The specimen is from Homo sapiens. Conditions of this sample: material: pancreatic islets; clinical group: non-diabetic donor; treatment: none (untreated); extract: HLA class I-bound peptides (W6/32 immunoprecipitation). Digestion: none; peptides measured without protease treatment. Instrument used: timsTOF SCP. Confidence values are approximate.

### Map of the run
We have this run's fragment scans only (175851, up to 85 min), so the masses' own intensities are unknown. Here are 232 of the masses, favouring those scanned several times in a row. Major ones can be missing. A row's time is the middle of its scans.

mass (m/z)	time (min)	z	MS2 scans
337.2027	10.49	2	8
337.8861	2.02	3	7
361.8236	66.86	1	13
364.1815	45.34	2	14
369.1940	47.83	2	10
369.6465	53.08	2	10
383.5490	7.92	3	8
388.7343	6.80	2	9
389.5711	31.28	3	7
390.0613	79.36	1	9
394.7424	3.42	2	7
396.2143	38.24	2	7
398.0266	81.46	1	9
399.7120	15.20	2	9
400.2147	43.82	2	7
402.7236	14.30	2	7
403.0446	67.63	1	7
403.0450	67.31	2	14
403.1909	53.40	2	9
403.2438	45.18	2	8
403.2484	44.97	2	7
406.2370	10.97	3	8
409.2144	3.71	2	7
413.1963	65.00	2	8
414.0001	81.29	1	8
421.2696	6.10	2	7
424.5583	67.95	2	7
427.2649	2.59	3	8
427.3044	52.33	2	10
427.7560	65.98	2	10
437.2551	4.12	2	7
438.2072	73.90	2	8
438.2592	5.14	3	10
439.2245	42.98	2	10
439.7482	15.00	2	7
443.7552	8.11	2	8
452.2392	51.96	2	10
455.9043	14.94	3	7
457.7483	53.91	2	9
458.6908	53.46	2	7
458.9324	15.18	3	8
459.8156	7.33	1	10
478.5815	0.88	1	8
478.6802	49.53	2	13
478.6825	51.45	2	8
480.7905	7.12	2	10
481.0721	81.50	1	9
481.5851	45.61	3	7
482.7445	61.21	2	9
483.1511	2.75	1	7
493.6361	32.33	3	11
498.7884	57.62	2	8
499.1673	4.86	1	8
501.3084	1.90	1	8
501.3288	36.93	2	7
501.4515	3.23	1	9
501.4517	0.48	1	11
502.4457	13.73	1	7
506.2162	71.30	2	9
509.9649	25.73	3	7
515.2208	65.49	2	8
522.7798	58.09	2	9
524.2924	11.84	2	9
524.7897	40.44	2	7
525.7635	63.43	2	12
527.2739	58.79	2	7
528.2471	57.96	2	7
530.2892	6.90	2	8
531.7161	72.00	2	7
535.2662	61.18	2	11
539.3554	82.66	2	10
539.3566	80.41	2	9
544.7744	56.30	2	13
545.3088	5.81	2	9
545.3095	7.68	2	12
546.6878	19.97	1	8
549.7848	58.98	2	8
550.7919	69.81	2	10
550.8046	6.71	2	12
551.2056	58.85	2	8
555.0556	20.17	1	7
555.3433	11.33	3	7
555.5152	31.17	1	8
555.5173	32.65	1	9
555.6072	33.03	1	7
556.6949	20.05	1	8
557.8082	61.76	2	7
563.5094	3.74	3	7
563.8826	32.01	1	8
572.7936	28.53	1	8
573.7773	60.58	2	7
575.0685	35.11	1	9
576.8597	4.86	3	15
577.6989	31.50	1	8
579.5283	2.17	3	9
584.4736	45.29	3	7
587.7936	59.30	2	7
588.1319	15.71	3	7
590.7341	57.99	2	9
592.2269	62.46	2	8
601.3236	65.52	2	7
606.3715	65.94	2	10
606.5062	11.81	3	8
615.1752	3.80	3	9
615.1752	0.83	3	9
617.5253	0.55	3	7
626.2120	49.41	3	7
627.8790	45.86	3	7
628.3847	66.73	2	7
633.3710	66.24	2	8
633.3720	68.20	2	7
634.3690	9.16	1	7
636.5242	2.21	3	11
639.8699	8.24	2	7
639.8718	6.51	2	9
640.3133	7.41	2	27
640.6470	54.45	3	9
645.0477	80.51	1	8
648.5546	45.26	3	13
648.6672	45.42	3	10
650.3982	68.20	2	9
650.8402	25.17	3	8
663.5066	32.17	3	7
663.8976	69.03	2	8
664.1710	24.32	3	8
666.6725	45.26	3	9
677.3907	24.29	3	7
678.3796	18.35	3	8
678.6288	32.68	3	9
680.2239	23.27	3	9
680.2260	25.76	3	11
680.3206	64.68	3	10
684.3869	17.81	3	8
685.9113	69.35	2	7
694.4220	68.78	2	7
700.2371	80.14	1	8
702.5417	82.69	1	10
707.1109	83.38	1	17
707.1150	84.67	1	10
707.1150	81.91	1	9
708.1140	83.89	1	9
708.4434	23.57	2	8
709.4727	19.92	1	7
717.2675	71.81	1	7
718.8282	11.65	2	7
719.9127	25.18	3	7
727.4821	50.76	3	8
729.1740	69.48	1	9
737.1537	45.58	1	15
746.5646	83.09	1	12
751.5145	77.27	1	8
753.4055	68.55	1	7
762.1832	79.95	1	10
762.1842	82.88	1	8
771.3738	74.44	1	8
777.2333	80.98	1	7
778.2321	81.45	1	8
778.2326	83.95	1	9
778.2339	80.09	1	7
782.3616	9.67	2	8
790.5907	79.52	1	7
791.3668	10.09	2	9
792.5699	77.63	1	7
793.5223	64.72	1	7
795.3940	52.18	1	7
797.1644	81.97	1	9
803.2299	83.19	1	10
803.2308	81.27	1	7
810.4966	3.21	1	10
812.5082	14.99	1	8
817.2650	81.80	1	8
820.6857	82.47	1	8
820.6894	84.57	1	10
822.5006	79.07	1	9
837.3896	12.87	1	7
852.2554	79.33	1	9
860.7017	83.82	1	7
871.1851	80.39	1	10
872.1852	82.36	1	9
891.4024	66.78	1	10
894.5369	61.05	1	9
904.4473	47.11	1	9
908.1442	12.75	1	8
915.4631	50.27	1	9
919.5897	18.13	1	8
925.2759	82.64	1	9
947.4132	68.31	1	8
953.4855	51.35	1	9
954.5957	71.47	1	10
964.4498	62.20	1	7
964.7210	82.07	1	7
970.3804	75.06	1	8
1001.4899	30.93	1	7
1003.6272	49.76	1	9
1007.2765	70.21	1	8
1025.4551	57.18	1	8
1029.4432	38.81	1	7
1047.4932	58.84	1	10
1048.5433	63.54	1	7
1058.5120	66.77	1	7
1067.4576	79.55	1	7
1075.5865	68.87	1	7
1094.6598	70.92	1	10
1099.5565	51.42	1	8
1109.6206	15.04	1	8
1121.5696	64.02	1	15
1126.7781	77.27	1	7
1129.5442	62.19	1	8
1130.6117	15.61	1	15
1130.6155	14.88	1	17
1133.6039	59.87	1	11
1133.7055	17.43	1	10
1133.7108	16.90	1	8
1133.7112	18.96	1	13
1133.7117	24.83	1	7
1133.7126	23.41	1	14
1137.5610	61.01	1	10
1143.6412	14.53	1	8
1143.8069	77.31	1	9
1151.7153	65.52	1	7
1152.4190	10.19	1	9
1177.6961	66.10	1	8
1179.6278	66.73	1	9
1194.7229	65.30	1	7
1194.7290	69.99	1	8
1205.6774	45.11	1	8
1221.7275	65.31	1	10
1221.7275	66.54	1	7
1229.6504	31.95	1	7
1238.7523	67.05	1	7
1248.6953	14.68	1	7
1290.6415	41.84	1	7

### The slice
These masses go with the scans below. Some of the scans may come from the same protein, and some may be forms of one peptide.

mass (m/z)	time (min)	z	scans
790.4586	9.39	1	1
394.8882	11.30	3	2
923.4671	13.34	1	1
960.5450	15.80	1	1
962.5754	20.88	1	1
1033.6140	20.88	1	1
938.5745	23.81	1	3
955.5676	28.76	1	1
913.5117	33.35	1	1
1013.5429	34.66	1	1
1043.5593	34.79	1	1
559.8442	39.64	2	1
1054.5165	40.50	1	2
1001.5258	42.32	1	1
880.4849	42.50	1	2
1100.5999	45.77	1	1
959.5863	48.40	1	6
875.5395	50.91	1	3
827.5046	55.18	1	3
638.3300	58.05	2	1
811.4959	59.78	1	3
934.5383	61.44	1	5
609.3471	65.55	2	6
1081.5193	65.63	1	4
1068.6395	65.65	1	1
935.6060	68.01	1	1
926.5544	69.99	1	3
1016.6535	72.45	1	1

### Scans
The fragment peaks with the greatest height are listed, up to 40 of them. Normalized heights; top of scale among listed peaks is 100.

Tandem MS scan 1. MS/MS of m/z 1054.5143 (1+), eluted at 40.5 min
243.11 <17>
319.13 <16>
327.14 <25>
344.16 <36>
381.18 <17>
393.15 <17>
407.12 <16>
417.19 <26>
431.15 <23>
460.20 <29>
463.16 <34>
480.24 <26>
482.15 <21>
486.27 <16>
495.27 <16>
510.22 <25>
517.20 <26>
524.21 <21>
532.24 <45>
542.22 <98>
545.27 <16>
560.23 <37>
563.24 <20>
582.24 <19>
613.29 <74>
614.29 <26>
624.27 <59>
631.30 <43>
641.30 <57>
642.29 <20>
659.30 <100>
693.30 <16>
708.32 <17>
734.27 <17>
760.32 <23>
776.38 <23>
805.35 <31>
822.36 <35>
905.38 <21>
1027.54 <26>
Identified fragments: b2 at 243.11, b3 at 344.16, internal TDTV at 417.19, y4 at 495.27, a5 at 532.24, b5-H2O at 542.22, b5 at 560.23, a6 at 631.30, b6-H2O at 641.30, b6-H2O isotope at 642.29, b6 at 659.30, b7-NH3 at 805.35, b7 at 822.36, b8-H2O at 905.38
Best match: NQTDTVYTI, 0.99
Source protein: Phospholipid-transporting ATPase VB (ATP10B, O94823)

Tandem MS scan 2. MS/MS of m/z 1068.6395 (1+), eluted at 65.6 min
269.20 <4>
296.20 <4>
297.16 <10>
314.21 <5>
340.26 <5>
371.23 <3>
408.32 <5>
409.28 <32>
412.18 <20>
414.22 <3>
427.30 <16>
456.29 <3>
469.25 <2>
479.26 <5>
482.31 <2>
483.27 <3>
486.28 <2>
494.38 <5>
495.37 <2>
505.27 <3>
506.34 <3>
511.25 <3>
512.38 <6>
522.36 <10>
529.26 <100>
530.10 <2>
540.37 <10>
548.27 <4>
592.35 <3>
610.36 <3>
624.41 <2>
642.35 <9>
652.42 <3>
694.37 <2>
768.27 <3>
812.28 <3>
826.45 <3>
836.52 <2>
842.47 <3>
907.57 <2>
Identified fragments: internal LLS-H2O at 296.20, internal PAGA at 297.16, internal LLS at 314.21, b3 at 340.26, internal PAGAD at 412.18, b4 at 427.30, y6-H2O at 511.25, a5 at 512.38, b5-H2O at 522.36, y6 at 529.26, b5 at 540.37, y7 at 642.35, b9 at 836.52, y9 at 842.47
Best match: LLLSLPAGADV, 0.99
Source protein: Glypican-6 (GPC6, Q9Y625)

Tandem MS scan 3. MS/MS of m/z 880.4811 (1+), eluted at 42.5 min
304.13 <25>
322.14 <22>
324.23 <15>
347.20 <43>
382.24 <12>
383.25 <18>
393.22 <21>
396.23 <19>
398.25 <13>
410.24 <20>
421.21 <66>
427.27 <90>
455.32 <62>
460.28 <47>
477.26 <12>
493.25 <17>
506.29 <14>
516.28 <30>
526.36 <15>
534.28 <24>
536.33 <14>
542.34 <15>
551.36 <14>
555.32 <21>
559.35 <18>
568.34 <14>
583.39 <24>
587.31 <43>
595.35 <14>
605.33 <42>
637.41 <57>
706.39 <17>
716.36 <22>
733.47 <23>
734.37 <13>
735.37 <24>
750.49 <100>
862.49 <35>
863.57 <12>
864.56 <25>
Identified fragments: b3 at 322.14, y3 at 347.20, a4 at 393.22, b4 at 421.21, y4 at 460.28, b5-H2O at 516.28, b5 at 534.28, y5 at 559.35, b6-H2O at 587.31, b6 at 605.33, b7-H2O at 716.36, b7 at 734.37, precursor-H2O at 862.49
Best match: SSFVLAEK, 0.99
Source protein: Fatty acid synthase (FASN, P49327)

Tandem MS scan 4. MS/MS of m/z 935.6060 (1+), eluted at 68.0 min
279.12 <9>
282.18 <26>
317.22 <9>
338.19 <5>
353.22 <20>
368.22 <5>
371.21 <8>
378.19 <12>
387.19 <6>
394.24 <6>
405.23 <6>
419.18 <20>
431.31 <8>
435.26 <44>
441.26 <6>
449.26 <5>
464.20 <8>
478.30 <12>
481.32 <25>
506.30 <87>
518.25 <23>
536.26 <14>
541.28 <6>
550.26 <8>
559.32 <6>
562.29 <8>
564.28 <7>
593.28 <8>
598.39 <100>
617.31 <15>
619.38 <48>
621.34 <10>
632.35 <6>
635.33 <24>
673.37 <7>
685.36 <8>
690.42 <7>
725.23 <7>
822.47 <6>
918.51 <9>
Identified fragments: internal IPA at 282.18, y3 at 317.22, internal PALA at 353.22, b4 at 435.26, a5 at 478.30, internal PALAK at 481.32, b5 at 506.30, y6 at 598.39, b6 at 619.38, b7 at 690.42
Best match: (-17.03)-QLIPALAKV, 0.98
Source protein: Protein phosphatase EYA2 (EYA2, O00167) (or a close relative)

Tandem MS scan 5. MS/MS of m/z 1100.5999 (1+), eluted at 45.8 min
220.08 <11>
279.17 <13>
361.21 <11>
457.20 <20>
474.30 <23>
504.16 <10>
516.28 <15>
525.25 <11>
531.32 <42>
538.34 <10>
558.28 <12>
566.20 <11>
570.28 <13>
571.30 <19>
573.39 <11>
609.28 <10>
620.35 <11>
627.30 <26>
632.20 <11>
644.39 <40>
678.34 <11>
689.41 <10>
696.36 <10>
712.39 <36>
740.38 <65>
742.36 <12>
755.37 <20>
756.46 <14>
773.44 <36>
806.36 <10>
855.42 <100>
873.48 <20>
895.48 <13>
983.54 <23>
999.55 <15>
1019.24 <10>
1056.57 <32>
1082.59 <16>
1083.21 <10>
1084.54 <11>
Identified fragments: y3 at 361.21, b4 at 457.20, y4 at 474.30, y5 at 531.32, b5 at 570.28, b6-H2O at 609.28, b6 at 627.30, y6 at 644.39, a7 at 712.39, b7 at 740.38, y7 at 773.44, b8 at 855.42, b9 at 983.54, y9 at 999.55, precursor-H2O at 1082.59
Best match: TPEELGLDKV, 0.99
Source protein: Cytochrome c oxidase subunit 5A, mitochondrial (COX5A, P20674)

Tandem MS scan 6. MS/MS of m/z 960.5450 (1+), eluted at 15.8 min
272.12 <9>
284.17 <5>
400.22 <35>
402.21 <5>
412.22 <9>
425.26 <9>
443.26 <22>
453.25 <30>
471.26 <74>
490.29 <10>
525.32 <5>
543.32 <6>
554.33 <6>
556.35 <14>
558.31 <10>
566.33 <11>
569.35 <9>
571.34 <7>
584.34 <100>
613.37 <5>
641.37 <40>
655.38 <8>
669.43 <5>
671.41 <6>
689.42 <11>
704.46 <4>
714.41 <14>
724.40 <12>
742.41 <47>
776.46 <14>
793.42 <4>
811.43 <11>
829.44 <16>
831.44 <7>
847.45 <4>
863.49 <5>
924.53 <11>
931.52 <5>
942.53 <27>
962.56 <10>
Identified fragments: b3 at 272.12, b4 at 400.22, a5 at 443.26, b5-H2O at 453.25, b5 at 471.26, y5 at 490.29, y6-H2O at 543.32, a6 at 556.35, b6-H2O at 566.33, b6 at 584.34, a7 at 613.37, b7 at 641.37, y7-H2O at 671.41, y7 at 689.42, a8 at 714.41, b8-H2O at 724.40, b8 at 742.41, y8 at 776.46, b9-H2O at 811.43, b9 at 829.44, y9 at 863.49, precursor-H2O at 942.53
Best match: PSSKALGTSL, 0.99
Source protein: Phospholipid-transporting ATPase VB (ATP10B, O94823)

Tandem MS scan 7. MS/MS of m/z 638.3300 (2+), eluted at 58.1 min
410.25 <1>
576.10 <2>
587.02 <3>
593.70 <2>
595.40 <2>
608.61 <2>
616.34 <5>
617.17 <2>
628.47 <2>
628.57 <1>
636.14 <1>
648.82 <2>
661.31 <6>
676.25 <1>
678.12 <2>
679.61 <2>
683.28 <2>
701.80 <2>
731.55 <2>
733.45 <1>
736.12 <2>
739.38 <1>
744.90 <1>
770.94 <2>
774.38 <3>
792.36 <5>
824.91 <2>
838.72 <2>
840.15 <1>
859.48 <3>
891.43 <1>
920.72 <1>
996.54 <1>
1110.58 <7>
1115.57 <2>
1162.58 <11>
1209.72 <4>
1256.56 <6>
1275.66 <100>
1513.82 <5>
Identified fragments: y5 at 661.31, b7 at 859.48, b8 at 996.54, b9 at 1110.58, y9 at 1162.58, precursor at 1275.66
Best match: LPYQLPFHNF, 0.90
Source protein: Protein NLRC5 (NLRC5, Q86WI3)

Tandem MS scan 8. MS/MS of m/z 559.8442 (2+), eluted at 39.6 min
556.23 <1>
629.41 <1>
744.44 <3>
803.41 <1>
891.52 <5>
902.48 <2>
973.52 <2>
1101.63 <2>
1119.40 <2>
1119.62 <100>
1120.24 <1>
Identified fragments: y6 at 744.44, y7 at 891.52
Best match: KVFLLKEEL, 0.85
Source protein: Rab-interacting lysosomal protein (RILP, Q96NA2)

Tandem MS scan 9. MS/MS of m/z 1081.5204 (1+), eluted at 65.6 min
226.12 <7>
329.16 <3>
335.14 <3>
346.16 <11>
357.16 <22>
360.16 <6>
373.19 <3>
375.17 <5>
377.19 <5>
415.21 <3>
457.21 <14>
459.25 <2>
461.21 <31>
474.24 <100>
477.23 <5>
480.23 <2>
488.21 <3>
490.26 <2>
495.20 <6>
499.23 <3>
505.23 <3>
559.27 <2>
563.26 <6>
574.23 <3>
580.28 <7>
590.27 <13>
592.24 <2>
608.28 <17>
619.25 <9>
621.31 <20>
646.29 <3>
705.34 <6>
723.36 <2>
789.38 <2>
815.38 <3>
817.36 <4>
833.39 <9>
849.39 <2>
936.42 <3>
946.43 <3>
Identified fragments: internal PQ at 226.12, internal PQM at 357.16, internal MID at 360.16, internal FPQ at 373.19, y3 at 377.19, y4-NH3 at 457.21, b4 at 461.21, y4 at 474.24, internal DFPQ at 488.21, a5 at 580.28, b5-H2O at 590.27, b5 at 608.28, y5 at 621.31, b6 at 705.34, b7-H2O at 815.38, b7 at 833.39, b8-H2O at 946.43
Best match: TMIDFPQMV, 0.99
Source protein: Serine/threonine-protein kinase RIO2 (RIOK2, Q9BVS4)

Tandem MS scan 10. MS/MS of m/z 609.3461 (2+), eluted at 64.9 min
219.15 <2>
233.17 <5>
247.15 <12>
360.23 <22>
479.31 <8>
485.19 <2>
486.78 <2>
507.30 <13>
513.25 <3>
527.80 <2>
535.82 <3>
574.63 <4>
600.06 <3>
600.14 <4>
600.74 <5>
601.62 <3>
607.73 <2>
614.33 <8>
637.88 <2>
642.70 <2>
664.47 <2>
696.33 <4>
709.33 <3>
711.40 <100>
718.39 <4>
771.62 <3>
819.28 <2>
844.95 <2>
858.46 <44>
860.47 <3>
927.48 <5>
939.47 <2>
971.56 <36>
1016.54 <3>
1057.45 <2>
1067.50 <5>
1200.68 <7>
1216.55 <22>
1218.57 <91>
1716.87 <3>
Identified fragments: a2 at 219.15, b2 at 247.15, b3 at 360.23, a4 at 479.31, b4 at 507.30, y9 2+ at 535.82, y5 at 614.33, y6 at 711.40, y7 at 858.46, y8 at 971.56
Best match: FVIFPPRWGV, 0.95
Source protein: Homogentisate 1,2-dioxygenase (HGD, Q93099)

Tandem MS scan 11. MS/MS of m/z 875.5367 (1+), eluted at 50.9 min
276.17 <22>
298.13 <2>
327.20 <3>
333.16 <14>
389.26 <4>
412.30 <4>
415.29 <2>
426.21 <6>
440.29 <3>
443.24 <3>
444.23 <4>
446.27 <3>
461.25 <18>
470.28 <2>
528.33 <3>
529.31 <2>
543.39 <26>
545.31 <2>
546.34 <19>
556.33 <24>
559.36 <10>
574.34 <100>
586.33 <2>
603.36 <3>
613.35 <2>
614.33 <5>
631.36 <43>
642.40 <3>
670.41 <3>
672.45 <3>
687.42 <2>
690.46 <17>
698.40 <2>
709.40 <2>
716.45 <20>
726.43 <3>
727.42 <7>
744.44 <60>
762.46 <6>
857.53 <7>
Identified fragments: internal FK at 276.17, b3 at 333.16, internal FKI at 389.26, internal KIGL at 412.30, y4 at 415.29, b4-H2O at 443.24, b4-NH3 at 444.23, b4 at 461.25, y5 at 543.39, a5 at 546.34, b5-H2O at 556.33, b5 at 574.34, a6 at 603.36, b6-H2O at 613.35, b6-NH3 at 614.33, b6 at 631.36, y6 at 690.46, a7 at 716.45, b7-H2O at 726.43, b7-NH3 at 727.42, b7 at 744.44, precursor-H2O at 857.53
Best match: GQFKIGLI, 0.99
Source protein: Vacuolar protein sorting-associated protein 29 (VPS29, Q9UBQ0)

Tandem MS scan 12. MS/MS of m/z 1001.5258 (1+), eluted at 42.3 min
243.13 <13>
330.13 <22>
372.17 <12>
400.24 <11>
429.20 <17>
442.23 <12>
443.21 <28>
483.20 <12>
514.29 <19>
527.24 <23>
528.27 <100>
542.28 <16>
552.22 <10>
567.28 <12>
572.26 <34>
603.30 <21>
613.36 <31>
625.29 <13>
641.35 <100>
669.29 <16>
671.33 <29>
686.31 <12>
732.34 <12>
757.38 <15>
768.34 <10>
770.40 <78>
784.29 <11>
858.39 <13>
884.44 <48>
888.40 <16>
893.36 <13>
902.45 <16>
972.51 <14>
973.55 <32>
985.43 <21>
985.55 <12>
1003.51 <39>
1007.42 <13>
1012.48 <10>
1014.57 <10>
Identified fragments: internal ADIE at 429.20, b5 at 528.27, y5 at 603.30, a6 at 613.36, b6 at 641.35, b7 at 770.40, b8 at 884.44, y8 at 902.45
Best match: VADIELENV, 0.45 / VVAEELENV, 0.45
More than one peptide fits the precursor and some of the fragments.

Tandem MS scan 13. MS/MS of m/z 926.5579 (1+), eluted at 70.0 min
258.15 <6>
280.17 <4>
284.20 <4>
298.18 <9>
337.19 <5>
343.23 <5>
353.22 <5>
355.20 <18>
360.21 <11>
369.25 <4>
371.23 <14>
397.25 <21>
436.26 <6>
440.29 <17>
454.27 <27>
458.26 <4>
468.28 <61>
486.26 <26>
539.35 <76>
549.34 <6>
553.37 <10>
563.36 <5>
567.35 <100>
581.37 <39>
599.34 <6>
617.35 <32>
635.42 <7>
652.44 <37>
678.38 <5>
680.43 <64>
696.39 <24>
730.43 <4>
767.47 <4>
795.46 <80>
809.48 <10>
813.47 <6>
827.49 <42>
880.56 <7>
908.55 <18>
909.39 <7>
Identified fragments: internal ISG at 258.15, internal PIS-H2O at 280.17, internal GLL at 284.20, internal PIS at 298.18, internal PISG at 355.20, y3 at 360.21, a4 at 369.25, internal ISGL at 371.23, b4 at 397.25, b5-H2O at 436.26, b5 at 454.27, internal PISGL at 468.28, a6 at 539.35, b6-H2O at 549.34, b6 at 567.35, internal PISGLL at 581.37, y6-H2O at 599.34, y6 at 617.35, a7 at 652.44, b7 at 680.43, y7 at 730.43, a8 at 767.47, b8 at 795.46, y8-H2O at 809.48, y8 at 827.49, precursor-H2O at 908.55
Best match: VPISGLLDL, 0.99
Source protein: Protein NLRC5 (NLRC5, Q86WI3)

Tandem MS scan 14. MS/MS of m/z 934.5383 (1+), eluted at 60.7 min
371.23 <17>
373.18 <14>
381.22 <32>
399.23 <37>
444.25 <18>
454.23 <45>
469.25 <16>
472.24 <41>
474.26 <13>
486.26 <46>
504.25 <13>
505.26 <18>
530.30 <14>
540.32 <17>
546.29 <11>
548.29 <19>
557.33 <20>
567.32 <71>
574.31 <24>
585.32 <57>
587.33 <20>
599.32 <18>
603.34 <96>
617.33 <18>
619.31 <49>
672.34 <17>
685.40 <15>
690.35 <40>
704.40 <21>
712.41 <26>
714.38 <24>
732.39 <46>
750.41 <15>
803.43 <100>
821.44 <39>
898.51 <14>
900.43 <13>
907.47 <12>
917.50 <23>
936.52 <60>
Identified fragments: a4 at 371.23, b4-H2O at 381.22, b4 at 399.23, internal PTSSV at 472.24, b5 at 486.26, a6 at 557.33, b6-H2O at 567.32, b6 at 585.32, internal PTSSVF at 619.31, a7 at 704.40, b7-H2O at 714.38, b7 at 732.39, b8 at 803.43, y8 at 821.44, precursor-NH3 at 917.50
Best match: IPTSSVFAL, 0.99
Source protein: Actin-histidine N-methyltransferase (SETD3, Q86TU7)

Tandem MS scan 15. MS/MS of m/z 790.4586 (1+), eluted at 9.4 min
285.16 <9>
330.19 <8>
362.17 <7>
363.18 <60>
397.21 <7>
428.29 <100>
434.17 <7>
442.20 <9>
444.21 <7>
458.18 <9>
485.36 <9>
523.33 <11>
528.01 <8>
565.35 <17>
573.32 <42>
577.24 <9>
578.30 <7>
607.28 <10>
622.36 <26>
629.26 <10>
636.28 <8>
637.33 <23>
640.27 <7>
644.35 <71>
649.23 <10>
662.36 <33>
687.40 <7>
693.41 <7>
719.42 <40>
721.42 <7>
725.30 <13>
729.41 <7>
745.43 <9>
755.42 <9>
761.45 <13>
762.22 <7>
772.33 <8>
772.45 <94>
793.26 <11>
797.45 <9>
Identified fragments: b4 at 363.18, y4 at 428.29, y5 at 565.35, b6 at 573.32, b7 at 644.35, y7 at 719.42, precursor-H2O at 772.45
Best match: APGHPLAK, 0.99
Source protein: Choline/ethanolamine transporter FLVCR1 (FLVCR1, Q9Y5Y0)

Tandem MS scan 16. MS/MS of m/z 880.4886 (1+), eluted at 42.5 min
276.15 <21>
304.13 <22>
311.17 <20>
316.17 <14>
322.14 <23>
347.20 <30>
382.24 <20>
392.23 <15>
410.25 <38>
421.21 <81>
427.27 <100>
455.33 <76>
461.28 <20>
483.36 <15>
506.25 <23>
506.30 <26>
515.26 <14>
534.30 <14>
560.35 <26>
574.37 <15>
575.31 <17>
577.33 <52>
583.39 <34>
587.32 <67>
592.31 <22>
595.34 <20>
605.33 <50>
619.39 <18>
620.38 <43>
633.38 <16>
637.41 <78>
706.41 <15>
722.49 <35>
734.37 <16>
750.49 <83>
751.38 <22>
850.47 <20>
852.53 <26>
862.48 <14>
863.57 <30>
The same precursor as scan 3 and at about the same time. Shared peaks include that scan's b3, b4, b6, b7 and y3.
Identified fragments: y2 at 276.15, b3 at 322.14, y3 at 347.20, b4 at 421.21, a5 at 506.30, b5 at 534.30, b6-H2O at 587.32, b6 at 605.33, y6 at 706.41, b7 at 734.37, precursor-H2O at 862.48
Best match: SSFVLAEK, 0.98
Source protein: Fatty acid synthase (FASN, P49327)

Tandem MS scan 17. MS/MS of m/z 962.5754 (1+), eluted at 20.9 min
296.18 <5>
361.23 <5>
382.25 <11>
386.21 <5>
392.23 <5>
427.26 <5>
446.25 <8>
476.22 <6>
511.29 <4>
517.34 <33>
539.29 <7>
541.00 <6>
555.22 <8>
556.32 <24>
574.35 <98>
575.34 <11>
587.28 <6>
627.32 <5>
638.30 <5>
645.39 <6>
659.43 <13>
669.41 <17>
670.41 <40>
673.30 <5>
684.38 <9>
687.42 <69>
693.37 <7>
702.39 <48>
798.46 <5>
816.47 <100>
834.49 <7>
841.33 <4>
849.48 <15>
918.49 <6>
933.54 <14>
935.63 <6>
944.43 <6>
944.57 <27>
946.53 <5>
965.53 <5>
Identified fragments: a3 at 361.23, internal QGKL at 427.26, b4 at 446.25, y4 at 517.34, b5-H2O at 556.32, b5 at 574.35, a6 at 659.43, b6-H2O at 669.41, b6-NH3 at 670.41, y6-H2O at 684.38, b6 at 687.42, y6 at 702.39, b7-H2O at 798.46, b7 at 816.47, y7 at 849.48, precursor-H2O at 944.57
Best match: IFQGKLEK, 0.99
Source protein: Phospholipid-transporting ATPase VB (ATP10B, O94823)

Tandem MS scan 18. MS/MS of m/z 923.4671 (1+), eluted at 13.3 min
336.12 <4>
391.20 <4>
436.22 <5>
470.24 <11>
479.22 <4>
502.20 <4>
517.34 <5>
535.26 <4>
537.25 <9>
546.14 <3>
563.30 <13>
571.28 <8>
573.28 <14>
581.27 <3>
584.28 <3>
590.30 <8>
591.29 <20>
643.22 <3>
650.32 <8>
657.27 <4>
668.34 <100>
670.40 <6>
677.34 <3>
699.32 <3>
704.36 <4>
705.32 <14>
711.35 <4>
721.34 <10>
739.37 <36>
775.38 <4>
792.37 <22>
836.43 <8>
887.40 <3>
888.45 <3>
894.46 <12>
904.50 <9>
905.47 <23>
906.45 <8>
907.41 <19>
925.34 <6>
Identified fragments: b5-H2O at 436.22, y4 at 470.24, internal PTHNS at 537.25, a6 at 563.30, y5 at 571.28, b6-H2O at 573.28, b6 at 591.29, y6-H2O at 650.32, y6 at 668.34, a7 at 677.34, b7 at 705.32, y7 at 739.37, b8 at 792.37, y8 at 836.43, precursor-H2O at 905.47, precursor-NH3 at 906.45
Best match: SPAPTHNSL, 0.99
Source protein: Fatty acid synthase (FASN, P49327)

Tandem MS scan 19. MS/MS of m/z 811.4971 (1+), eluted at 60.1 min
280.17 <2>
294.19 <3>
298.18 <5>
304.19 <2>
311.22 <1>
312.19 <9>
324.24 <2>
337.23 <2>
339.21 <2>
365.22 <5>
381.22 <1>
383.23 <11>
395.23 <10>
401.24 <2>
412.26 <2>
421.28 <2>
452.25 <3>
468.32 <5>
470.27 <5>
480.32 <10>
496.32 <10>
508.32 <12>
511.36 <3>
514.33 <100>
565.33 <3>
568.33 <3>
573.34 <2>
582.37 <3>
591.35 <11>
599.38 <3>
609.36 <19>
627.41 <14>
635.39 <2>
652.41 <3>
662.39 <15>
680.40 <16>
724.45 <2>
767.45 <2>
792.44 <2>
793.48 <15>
Identified fragments: internal PLT-H2O at 294.19, b3 at 298.18, y3 at 304.19, internal PLT at 312.19, internal PLTA at 383.23, b4 at 395.23, internal PLPL at 421.28, a5 at 480.32, y5-H2O at 496.32, b5 at 508.32, y5 at 514.33, b6-H2O at 591.35, b6 at 609.36, y6 at 627.41, a7 at 652.41, b7-H2O at 662.39, b7 at 680.40, y7 at 724.45, precursor-H2O at 793.48
Best match: SPLPLTAL, 0.99
Source protein: Choline/ethanolamine transporter FLVCR1 (FLVCR1, Q9Y5Y0)

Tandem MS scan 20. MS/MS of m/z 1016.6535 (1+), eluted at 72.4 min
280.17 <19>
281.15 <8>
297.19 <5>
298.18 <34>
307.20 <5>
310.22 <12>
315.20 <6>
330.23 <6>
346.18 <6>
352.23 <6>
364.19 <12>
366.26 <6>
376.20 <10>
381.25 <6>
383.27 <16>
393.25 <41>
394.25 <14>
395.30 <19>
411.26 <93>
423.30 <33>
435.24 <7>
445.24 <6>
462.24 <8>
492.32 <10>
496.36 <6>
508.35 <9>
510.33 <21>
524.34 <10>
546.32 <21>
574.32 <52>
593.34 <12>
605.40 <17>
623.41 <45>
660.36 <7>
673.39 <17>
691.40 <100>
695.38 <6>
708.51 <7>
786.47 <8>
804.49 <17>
Identified fragments: internal PIS-H2O at 280.17, y2 at 281.15, internal PIS at 298.18, internal SLY-H2O at 346.18, internal SLY at 364.19, y3 at 394.25, a4 at 395.30, internal IPIS at 411.26, b4 at 423.30, internal PISLY at 574.32, b6-H2O at 605.40, b6 at 623.41, y6-H2O at 673.39, y6 at 691.40, y7-H2O at 786.47, y7 at 804.49
Best match: VLIPISLYV, 0.98
Source protein: Phospholipid-transporting ATPase VB (ATP10B, O94823) (or a close relative)

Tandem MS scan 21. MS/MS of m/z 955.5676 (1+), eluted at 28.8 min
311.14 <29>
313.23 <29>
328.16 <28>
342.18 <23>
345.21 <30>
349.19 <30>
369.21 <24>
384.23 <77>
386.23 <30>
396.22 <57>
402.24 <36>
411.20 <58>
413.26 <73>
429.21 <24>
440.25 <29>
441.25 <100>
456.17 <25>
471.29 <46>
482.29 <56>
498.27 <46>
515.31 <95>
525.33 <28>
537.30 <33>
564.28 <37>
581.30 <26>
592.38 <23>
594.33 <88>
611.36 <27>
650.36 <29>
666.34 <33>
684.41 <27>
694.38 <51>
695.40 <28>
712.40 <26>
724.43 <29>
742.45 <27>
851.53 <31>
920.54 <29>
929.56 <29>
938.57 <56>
Identified fragments: b4 at 328.16, y3 at 345.21, internal IGTP at 369.21, y4-H2O at 384.23, y4 at 402.24, a5 at 413.26, b5 at 441.25, y5 at 515.31, b6-NH3 at 537.30, b7-NH3 at 594.33, b7 at 611.36, a8 at 684.41, b8-H2O at 694.38, b8-NH3 at 695.40, b8 at 712.40, y8-H2O at 724.43, y8 at 742.45, precursor-NH3 at 938.57
Best match: NVGGLIGTPK, 0.99
Source protein: Protein phosphatase EYA2 (EYA2, O00167)

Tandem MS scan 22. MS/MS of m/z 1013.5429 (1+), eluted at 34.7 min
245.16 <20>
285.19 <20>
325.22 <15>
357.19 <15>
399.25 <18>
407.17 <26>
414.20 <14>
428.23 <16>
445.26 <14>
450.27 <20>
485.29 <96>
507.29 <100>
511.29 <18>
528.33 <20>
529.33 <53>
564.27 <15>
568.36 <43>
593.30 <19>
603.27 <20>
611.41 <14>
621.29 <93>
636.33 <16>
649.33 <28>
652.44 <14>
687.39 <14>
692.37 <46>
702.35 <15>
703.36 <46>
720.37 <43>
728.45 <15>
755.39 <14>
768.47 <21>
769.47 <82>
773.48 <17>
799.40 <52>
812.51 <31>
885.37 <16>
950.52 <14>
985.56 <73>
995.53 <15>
Identified fragments: y4 at 450.27, y5 at 507.29, b5 at 564.27, a6 at 593.30, b6-H2O at 603.27, b6 at 621.29, y6 at 636.33, a7 at 692.37, b7-H2O at 702.35, b7 at 720.37, y7 at 799.40, precursor-H2O at 995.53
Best match: TLYEGGVFK, 0.99
Source protein: Ubiquitin-conjugating enzyme E2 G1 (UBE2G1, P62253)

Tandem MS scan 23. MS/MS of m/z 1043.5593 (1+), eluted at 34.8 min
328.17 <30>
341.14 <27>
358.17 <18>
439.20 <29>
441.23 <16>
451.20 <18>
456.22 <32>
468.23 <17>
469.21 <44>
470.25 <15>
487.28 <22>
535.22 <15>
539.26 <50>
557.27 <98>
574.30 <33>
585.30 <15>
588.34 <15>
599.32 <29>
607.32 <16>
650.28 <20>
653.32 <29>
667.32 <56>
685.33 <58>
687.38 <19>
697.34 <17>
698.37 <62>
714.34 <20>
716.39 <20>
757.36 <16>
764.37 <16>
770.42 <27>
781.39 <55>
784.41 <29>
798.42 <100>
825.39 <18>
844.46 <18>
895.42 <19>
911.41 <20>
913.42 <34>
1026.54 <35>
Identified fragments: b3 at 328.17, internal QQT at 358.17, b4-NH3 at 439.20, b4 at 456.22, y4-NH3 at 470.25, y4 at 487.28, b5-H2O at 539.26, b5 at 557.27, y5 at 588.34, b6-H2O at 667.32, b6 at 685.33, y6-H2O at 698.37, y6 at 716.39, a7 at 770.42, b7-NH3 at 781.39, b7 at 798.42, y7 at 844.46, b8-NH3 at 895.42, precursor-NH3 at 1026.54
Best match: AQQQTQLNL, 0.99
Source protein: Fatty acid synthase (FASN, P49327)

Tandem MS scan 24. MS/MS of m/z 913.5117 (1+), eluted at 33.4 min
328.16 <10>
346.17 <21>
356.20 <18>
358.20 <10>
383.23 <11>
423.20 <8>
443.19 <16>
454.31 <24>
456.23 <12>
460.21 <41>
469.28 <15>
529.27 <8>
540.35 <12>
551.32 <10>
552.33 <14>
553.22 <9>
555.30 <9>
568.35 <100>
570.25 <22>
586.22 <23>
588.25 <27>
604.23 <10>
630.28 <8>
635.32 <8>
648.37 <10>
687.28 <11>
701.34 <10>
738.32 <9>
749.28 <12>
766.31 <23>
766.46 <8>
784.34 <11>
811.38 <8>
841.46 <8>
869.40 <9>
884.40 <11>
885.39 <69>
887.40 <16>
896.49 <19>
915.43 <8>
Identified fragments: y3-H2O at 328.16, y3 at 346.17, internal IQN at 356.20, y4-NH3 at 443.19, b4 at 454.31, y4 at 460.21, a5 at 540.35, b5-NH3 at 551.32, b5 at 568.35, y5-H2O at 570.25, y5 at 588.25, b6-NH3 at 648.37, y6 at 701.34, b7 at 766.46, precursor-NH3 at 896.49
Best match: IVIQNPTE, 0.99
Source protein: Dynein light chain roadblock-type 1 (DYNLRB1, Q9NP97)

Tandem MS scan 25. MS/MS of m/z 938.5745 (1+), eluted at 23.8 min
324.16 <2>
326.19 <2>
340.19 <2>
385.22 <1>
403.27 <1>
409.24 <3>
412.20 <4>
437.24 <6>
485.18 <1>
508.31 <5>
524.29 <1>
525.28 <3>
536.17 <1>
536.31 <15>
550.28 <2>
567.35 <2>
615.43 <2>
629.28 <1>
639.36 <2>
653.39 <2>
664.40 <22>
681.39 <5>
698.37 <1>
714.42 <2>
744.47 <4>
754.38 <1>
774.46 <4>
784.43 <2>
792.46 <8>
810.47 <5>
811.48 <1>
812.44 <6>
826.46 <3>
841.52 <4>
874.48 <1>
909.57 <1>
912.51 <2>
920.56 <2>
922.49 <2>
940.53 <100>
Identified fragments: b3 at 324.16, internal PEL at 340.19, y3 at 403.27, a4 at 409.24, b4 at 437.24, a5 at 508.31, b5 at 536.31, internal PELVK at 567.35, b6 at 664.40, y6 at 744.47, b7-H2O at 774.46, b7 at 792.46, y7 at 841.52, precursor-H2O at 920.56
Best match: PPELVKQK, 0.99
Source protein: Serine/threonine-protein kinase RIO2 (RIOK2, Q9BVS4)

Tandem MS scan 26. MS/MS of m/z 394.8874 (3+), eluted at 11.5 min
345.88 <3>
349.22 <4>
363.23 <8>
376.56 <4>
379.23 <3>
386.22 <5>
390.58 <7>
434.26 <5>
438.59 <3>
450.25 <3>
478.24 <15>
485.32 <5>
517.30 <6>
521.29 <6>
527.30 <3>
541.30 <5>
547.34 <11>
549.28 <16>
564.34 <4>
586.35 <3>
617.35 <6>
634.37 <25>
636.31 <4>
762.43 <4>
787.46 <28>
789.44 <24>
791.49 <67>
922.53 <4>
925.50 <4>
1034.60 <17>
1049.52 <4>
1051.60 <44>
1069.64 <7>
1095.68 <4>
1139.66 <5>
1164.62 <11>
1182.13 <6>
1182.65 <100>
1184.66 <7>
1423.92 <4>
Identified fragments: y3 at 434.26, a4 at 450.25, b4 at 478.24, internal SLRK at 485.32, b9 2+ at 517.30, a5 at 521.29, y9 2+ at 541.30, y4 at 547.34, b5 at 549.28, y5-NH3 at 617.35, y5 at 634.37, b6 at 636.31, y7 at 762.43, y8 at 925.50, precursor at 1182.65
Best match: TRYGASLRKM, 0.99
Source protein: Large ribosomal subunit protein eL43 (RPL37A, P61513)

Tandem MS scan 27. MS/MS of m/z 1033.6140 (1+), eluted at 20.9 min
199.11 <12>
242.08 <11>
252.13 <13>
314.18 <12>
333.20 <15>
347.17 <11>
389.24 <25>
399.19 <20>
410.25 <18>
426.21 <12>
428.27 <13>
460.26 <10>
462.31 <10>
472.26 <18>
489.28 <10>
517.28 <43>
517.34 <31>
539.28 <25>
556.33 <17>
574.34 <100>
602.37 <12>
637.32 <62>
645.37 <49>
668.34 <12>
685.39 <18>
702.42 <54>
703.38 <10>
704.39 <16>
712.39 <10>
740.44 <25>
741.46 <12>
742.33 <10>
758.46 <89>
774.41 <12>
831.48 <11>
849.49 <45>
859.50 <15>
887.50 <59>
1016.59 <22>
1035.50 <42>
Relative to scan 17, the neutral mass is about 71.04 Da heavier. The peaks in common include scan 17's y4 and y7. Moved by the same mass: scan 17's b4 to 517.28 (b5 here), b6 to 758.46 (b7 here), b7 to 887.50 (b8 here).
Identified fragments: internal QGK at 314.18, y3 at 389.24, b4 at 460.26, a5 at 489.28, b5 at 517.28, y4 at 517.34, y5-H2O at 556.33, y5 at 574.34, b6 at 645.37, y6-NH3 at 685.39, y6 at 702.42, b7-H2O at 740.44, b7 at 758.46, y7-H2O at 831.48, y7 at 849.49, a8 at 859.50, b8 at 887.50, precursor-NH3 at 1016.59
Best match: AIFQGKLEK, 0.99
Source protein: Phospholipid-transporting ATPase VB (ATP10B, O94823)

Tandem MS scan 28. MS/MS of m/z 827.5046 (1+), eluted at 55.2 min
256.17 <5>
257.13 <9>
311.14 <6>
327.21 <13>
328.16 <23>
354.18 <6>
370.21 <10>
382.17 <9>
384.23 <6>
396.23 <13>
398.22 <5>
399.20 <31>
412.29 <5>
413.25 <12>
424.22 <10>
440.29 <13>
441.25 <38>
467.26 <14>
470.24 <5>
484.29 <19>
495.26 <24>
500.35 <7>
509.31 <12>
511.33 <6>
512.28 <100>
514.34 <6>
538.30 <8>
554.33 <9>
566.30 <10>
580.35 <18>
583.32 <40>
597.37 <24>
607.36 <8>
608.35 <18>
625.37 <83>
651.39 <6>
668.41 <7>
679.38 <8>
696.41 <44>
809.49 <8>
Identified fragments: internal AAI at 256.17, b3 at 257.13, b4-NH3 at 311.14, internal AAIA at 327.21, b4 at 328.16, internal QAAI at 384.23, a5 at 413.25, b5-NH3 at 424.22, b5 at 441.25, a6 at 484.29, b6-NH3 at 495.26, y5 at 500.35, b6 at 512.28, a7 at 597.37, b7-H2O at 607.36, b7-NH3 at 608.35, b7 at 625.37, a8 at 668.41, b8-NH3 at 679.38, b8 at 696.41, precursor-H2O at 809.49
Best match: GQAAIAIAL, 0.90
Source protein: Fatty acid synthase (FASN, P49327)

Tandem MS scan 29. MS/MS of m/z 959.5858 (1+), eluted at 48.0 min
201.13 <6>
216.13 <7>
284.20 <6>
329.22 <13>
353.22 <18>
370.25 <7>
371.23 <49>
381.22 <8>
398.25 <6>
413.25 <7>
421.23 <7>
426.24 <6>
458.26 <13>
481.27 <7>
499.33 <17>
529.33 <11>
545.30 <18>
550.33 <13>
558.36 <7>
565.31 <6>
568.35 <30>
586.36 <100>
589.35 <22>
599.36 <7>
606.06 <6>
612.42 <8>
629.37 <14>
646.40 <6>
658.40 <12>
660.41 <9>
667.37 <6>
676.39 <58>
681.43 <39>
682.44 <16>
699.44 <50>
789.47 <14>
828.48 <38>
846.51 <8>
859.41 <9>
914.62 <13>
Identified fragments: internal LS at 201.13, internal SK at 216.13, b3 at 284.20, internal LSK at 329.22, b4-H2O at 353.22, b4 at 371.23, internal KSLE at 458.26, b5 at 499.33, a6 at 558.36, b6-H2O at 568.35, b6 at 586.36, y5 at 589.35, y6 at 676.39, b7-H2O at 681.43, b7-H2O isotope at 682.44, b7 at 699.44, y7 at 789.47, b8 at 828.48
Best match: GLLSKSLEL, 0.99
Source protein: Guanine nucleotide exchange factor DBS (MCF2L, O15068)

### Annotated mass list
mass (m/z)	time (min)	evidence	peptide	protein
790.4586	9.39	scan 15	APGHPLAK	FLVCR1
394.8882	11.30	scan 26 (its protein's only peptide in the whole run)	TRYGASLRKM	RPL37A (rests on one peptide)
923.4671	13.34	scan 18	SPAPTHNSL	FASN
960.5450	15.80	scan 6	PSSKALGTSL	ATP10B
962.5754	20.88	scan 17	IFQGKLEK	ATP10B
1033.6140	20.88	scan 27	AIFQGKLEK	ATP10B
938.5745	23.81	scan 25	PPELVKQK	RIOK2
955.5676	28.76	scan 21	NVGGLIGTPK	EYA2
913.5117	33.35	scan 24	IVIQNPTE	DYNLRB1
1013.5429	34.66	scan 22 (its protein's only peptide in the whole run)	TLYEGGVFK	UBE2G1 (rests on one peptide)
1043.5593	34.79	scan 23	AQQQTQLNL	FASN
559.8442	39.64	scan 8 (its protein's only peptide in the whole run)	KVFLLKEEL	RILP (rests on one peptide)
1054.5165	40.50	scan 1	NQTDTVYTI	ATP10B
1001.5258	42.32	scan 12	VADIELENV (only a guess)	-
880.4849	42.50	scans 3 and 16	SSFVLAEK	FASN
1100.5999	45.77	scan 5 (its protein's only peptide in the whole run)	TPEELGLDKV	COX5A (rests on one peptide)
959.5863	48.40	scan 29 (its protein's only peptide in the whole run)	GLLSKSLEL	MCF2L (rests on one peptide)
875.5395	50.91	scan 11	GQFKIGLI	VPS29
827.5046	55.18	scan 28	GQAAIAIAL	FASN
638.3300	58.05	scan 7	LPYQLPFHNF	NLRC5
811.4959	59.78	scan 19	SPLPLTAL	FLVCR1
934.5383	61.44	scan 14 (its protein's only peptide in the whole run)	IPTSSVFAL	SETD3 (rests on one peptide)
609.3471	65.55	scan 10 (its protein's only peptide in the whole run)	FVIFPPRWGV	HGD (rests on one peptide)
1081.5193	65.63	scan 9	TMIDFPQMV	RIOK2
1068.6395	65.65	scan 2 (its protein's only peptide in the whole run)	LLLSLPAGADV	GPC6 (rests on one peptide)
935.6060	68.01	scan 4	(-17.03)-QLIPALAKV	EYA2 (or a close relative)
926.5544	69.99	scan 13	VPISGLLDL	NLRC5
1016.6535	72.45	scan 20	VLIPISLYV	ATP10B (or a close relative)

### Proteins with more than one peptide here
- Scans 1, 6, 17, 20 and 27: 5 peptides of Phospholipid-transporting ATPase VB (ATP10B, O94823). These scans cover residues 377-385, 609-618, 933-941 and 1005-1013 of its 1461 residues. 1 of the peptides could also come from a close relative.
- Scans 3, 16, 18, 23 and 28: 4 peptides of Fatty acid synthase (FASN, P49327). These scans cover residues 1681-1689, 2107-2114, 2211-2219 and 2326-2334 of its 2511 residues.
- Scans 4 and 21: 2 peptides of Protein phosphatase EYA2 (EYA2, O00167). These scans cover residues 397-406 and 450-458 of its 538 residues. 1 of the peptides could also come from a close relative.
- Scans 7 and 13: 2 peptides of Protein NLRC5 (NLRC5, Q86WI3). These scans cover residues 635-644 and 1270-1278 of its 1866 residues.
- Scans 9 and 25: 2 peptides of Serine/threonine-protein kinase RIO2 (RIOK2, Q9BVS4). These scans cover residues 243-251 and 497-504 of its 552 residues.
- Scans 15 and 19: 2 peptides of Choline/ethanolamine transporter FLVCR1 (FLVCR1, Q9Y5Y0). These scans cover residues 13-20 and 96-103 of its 555 residues.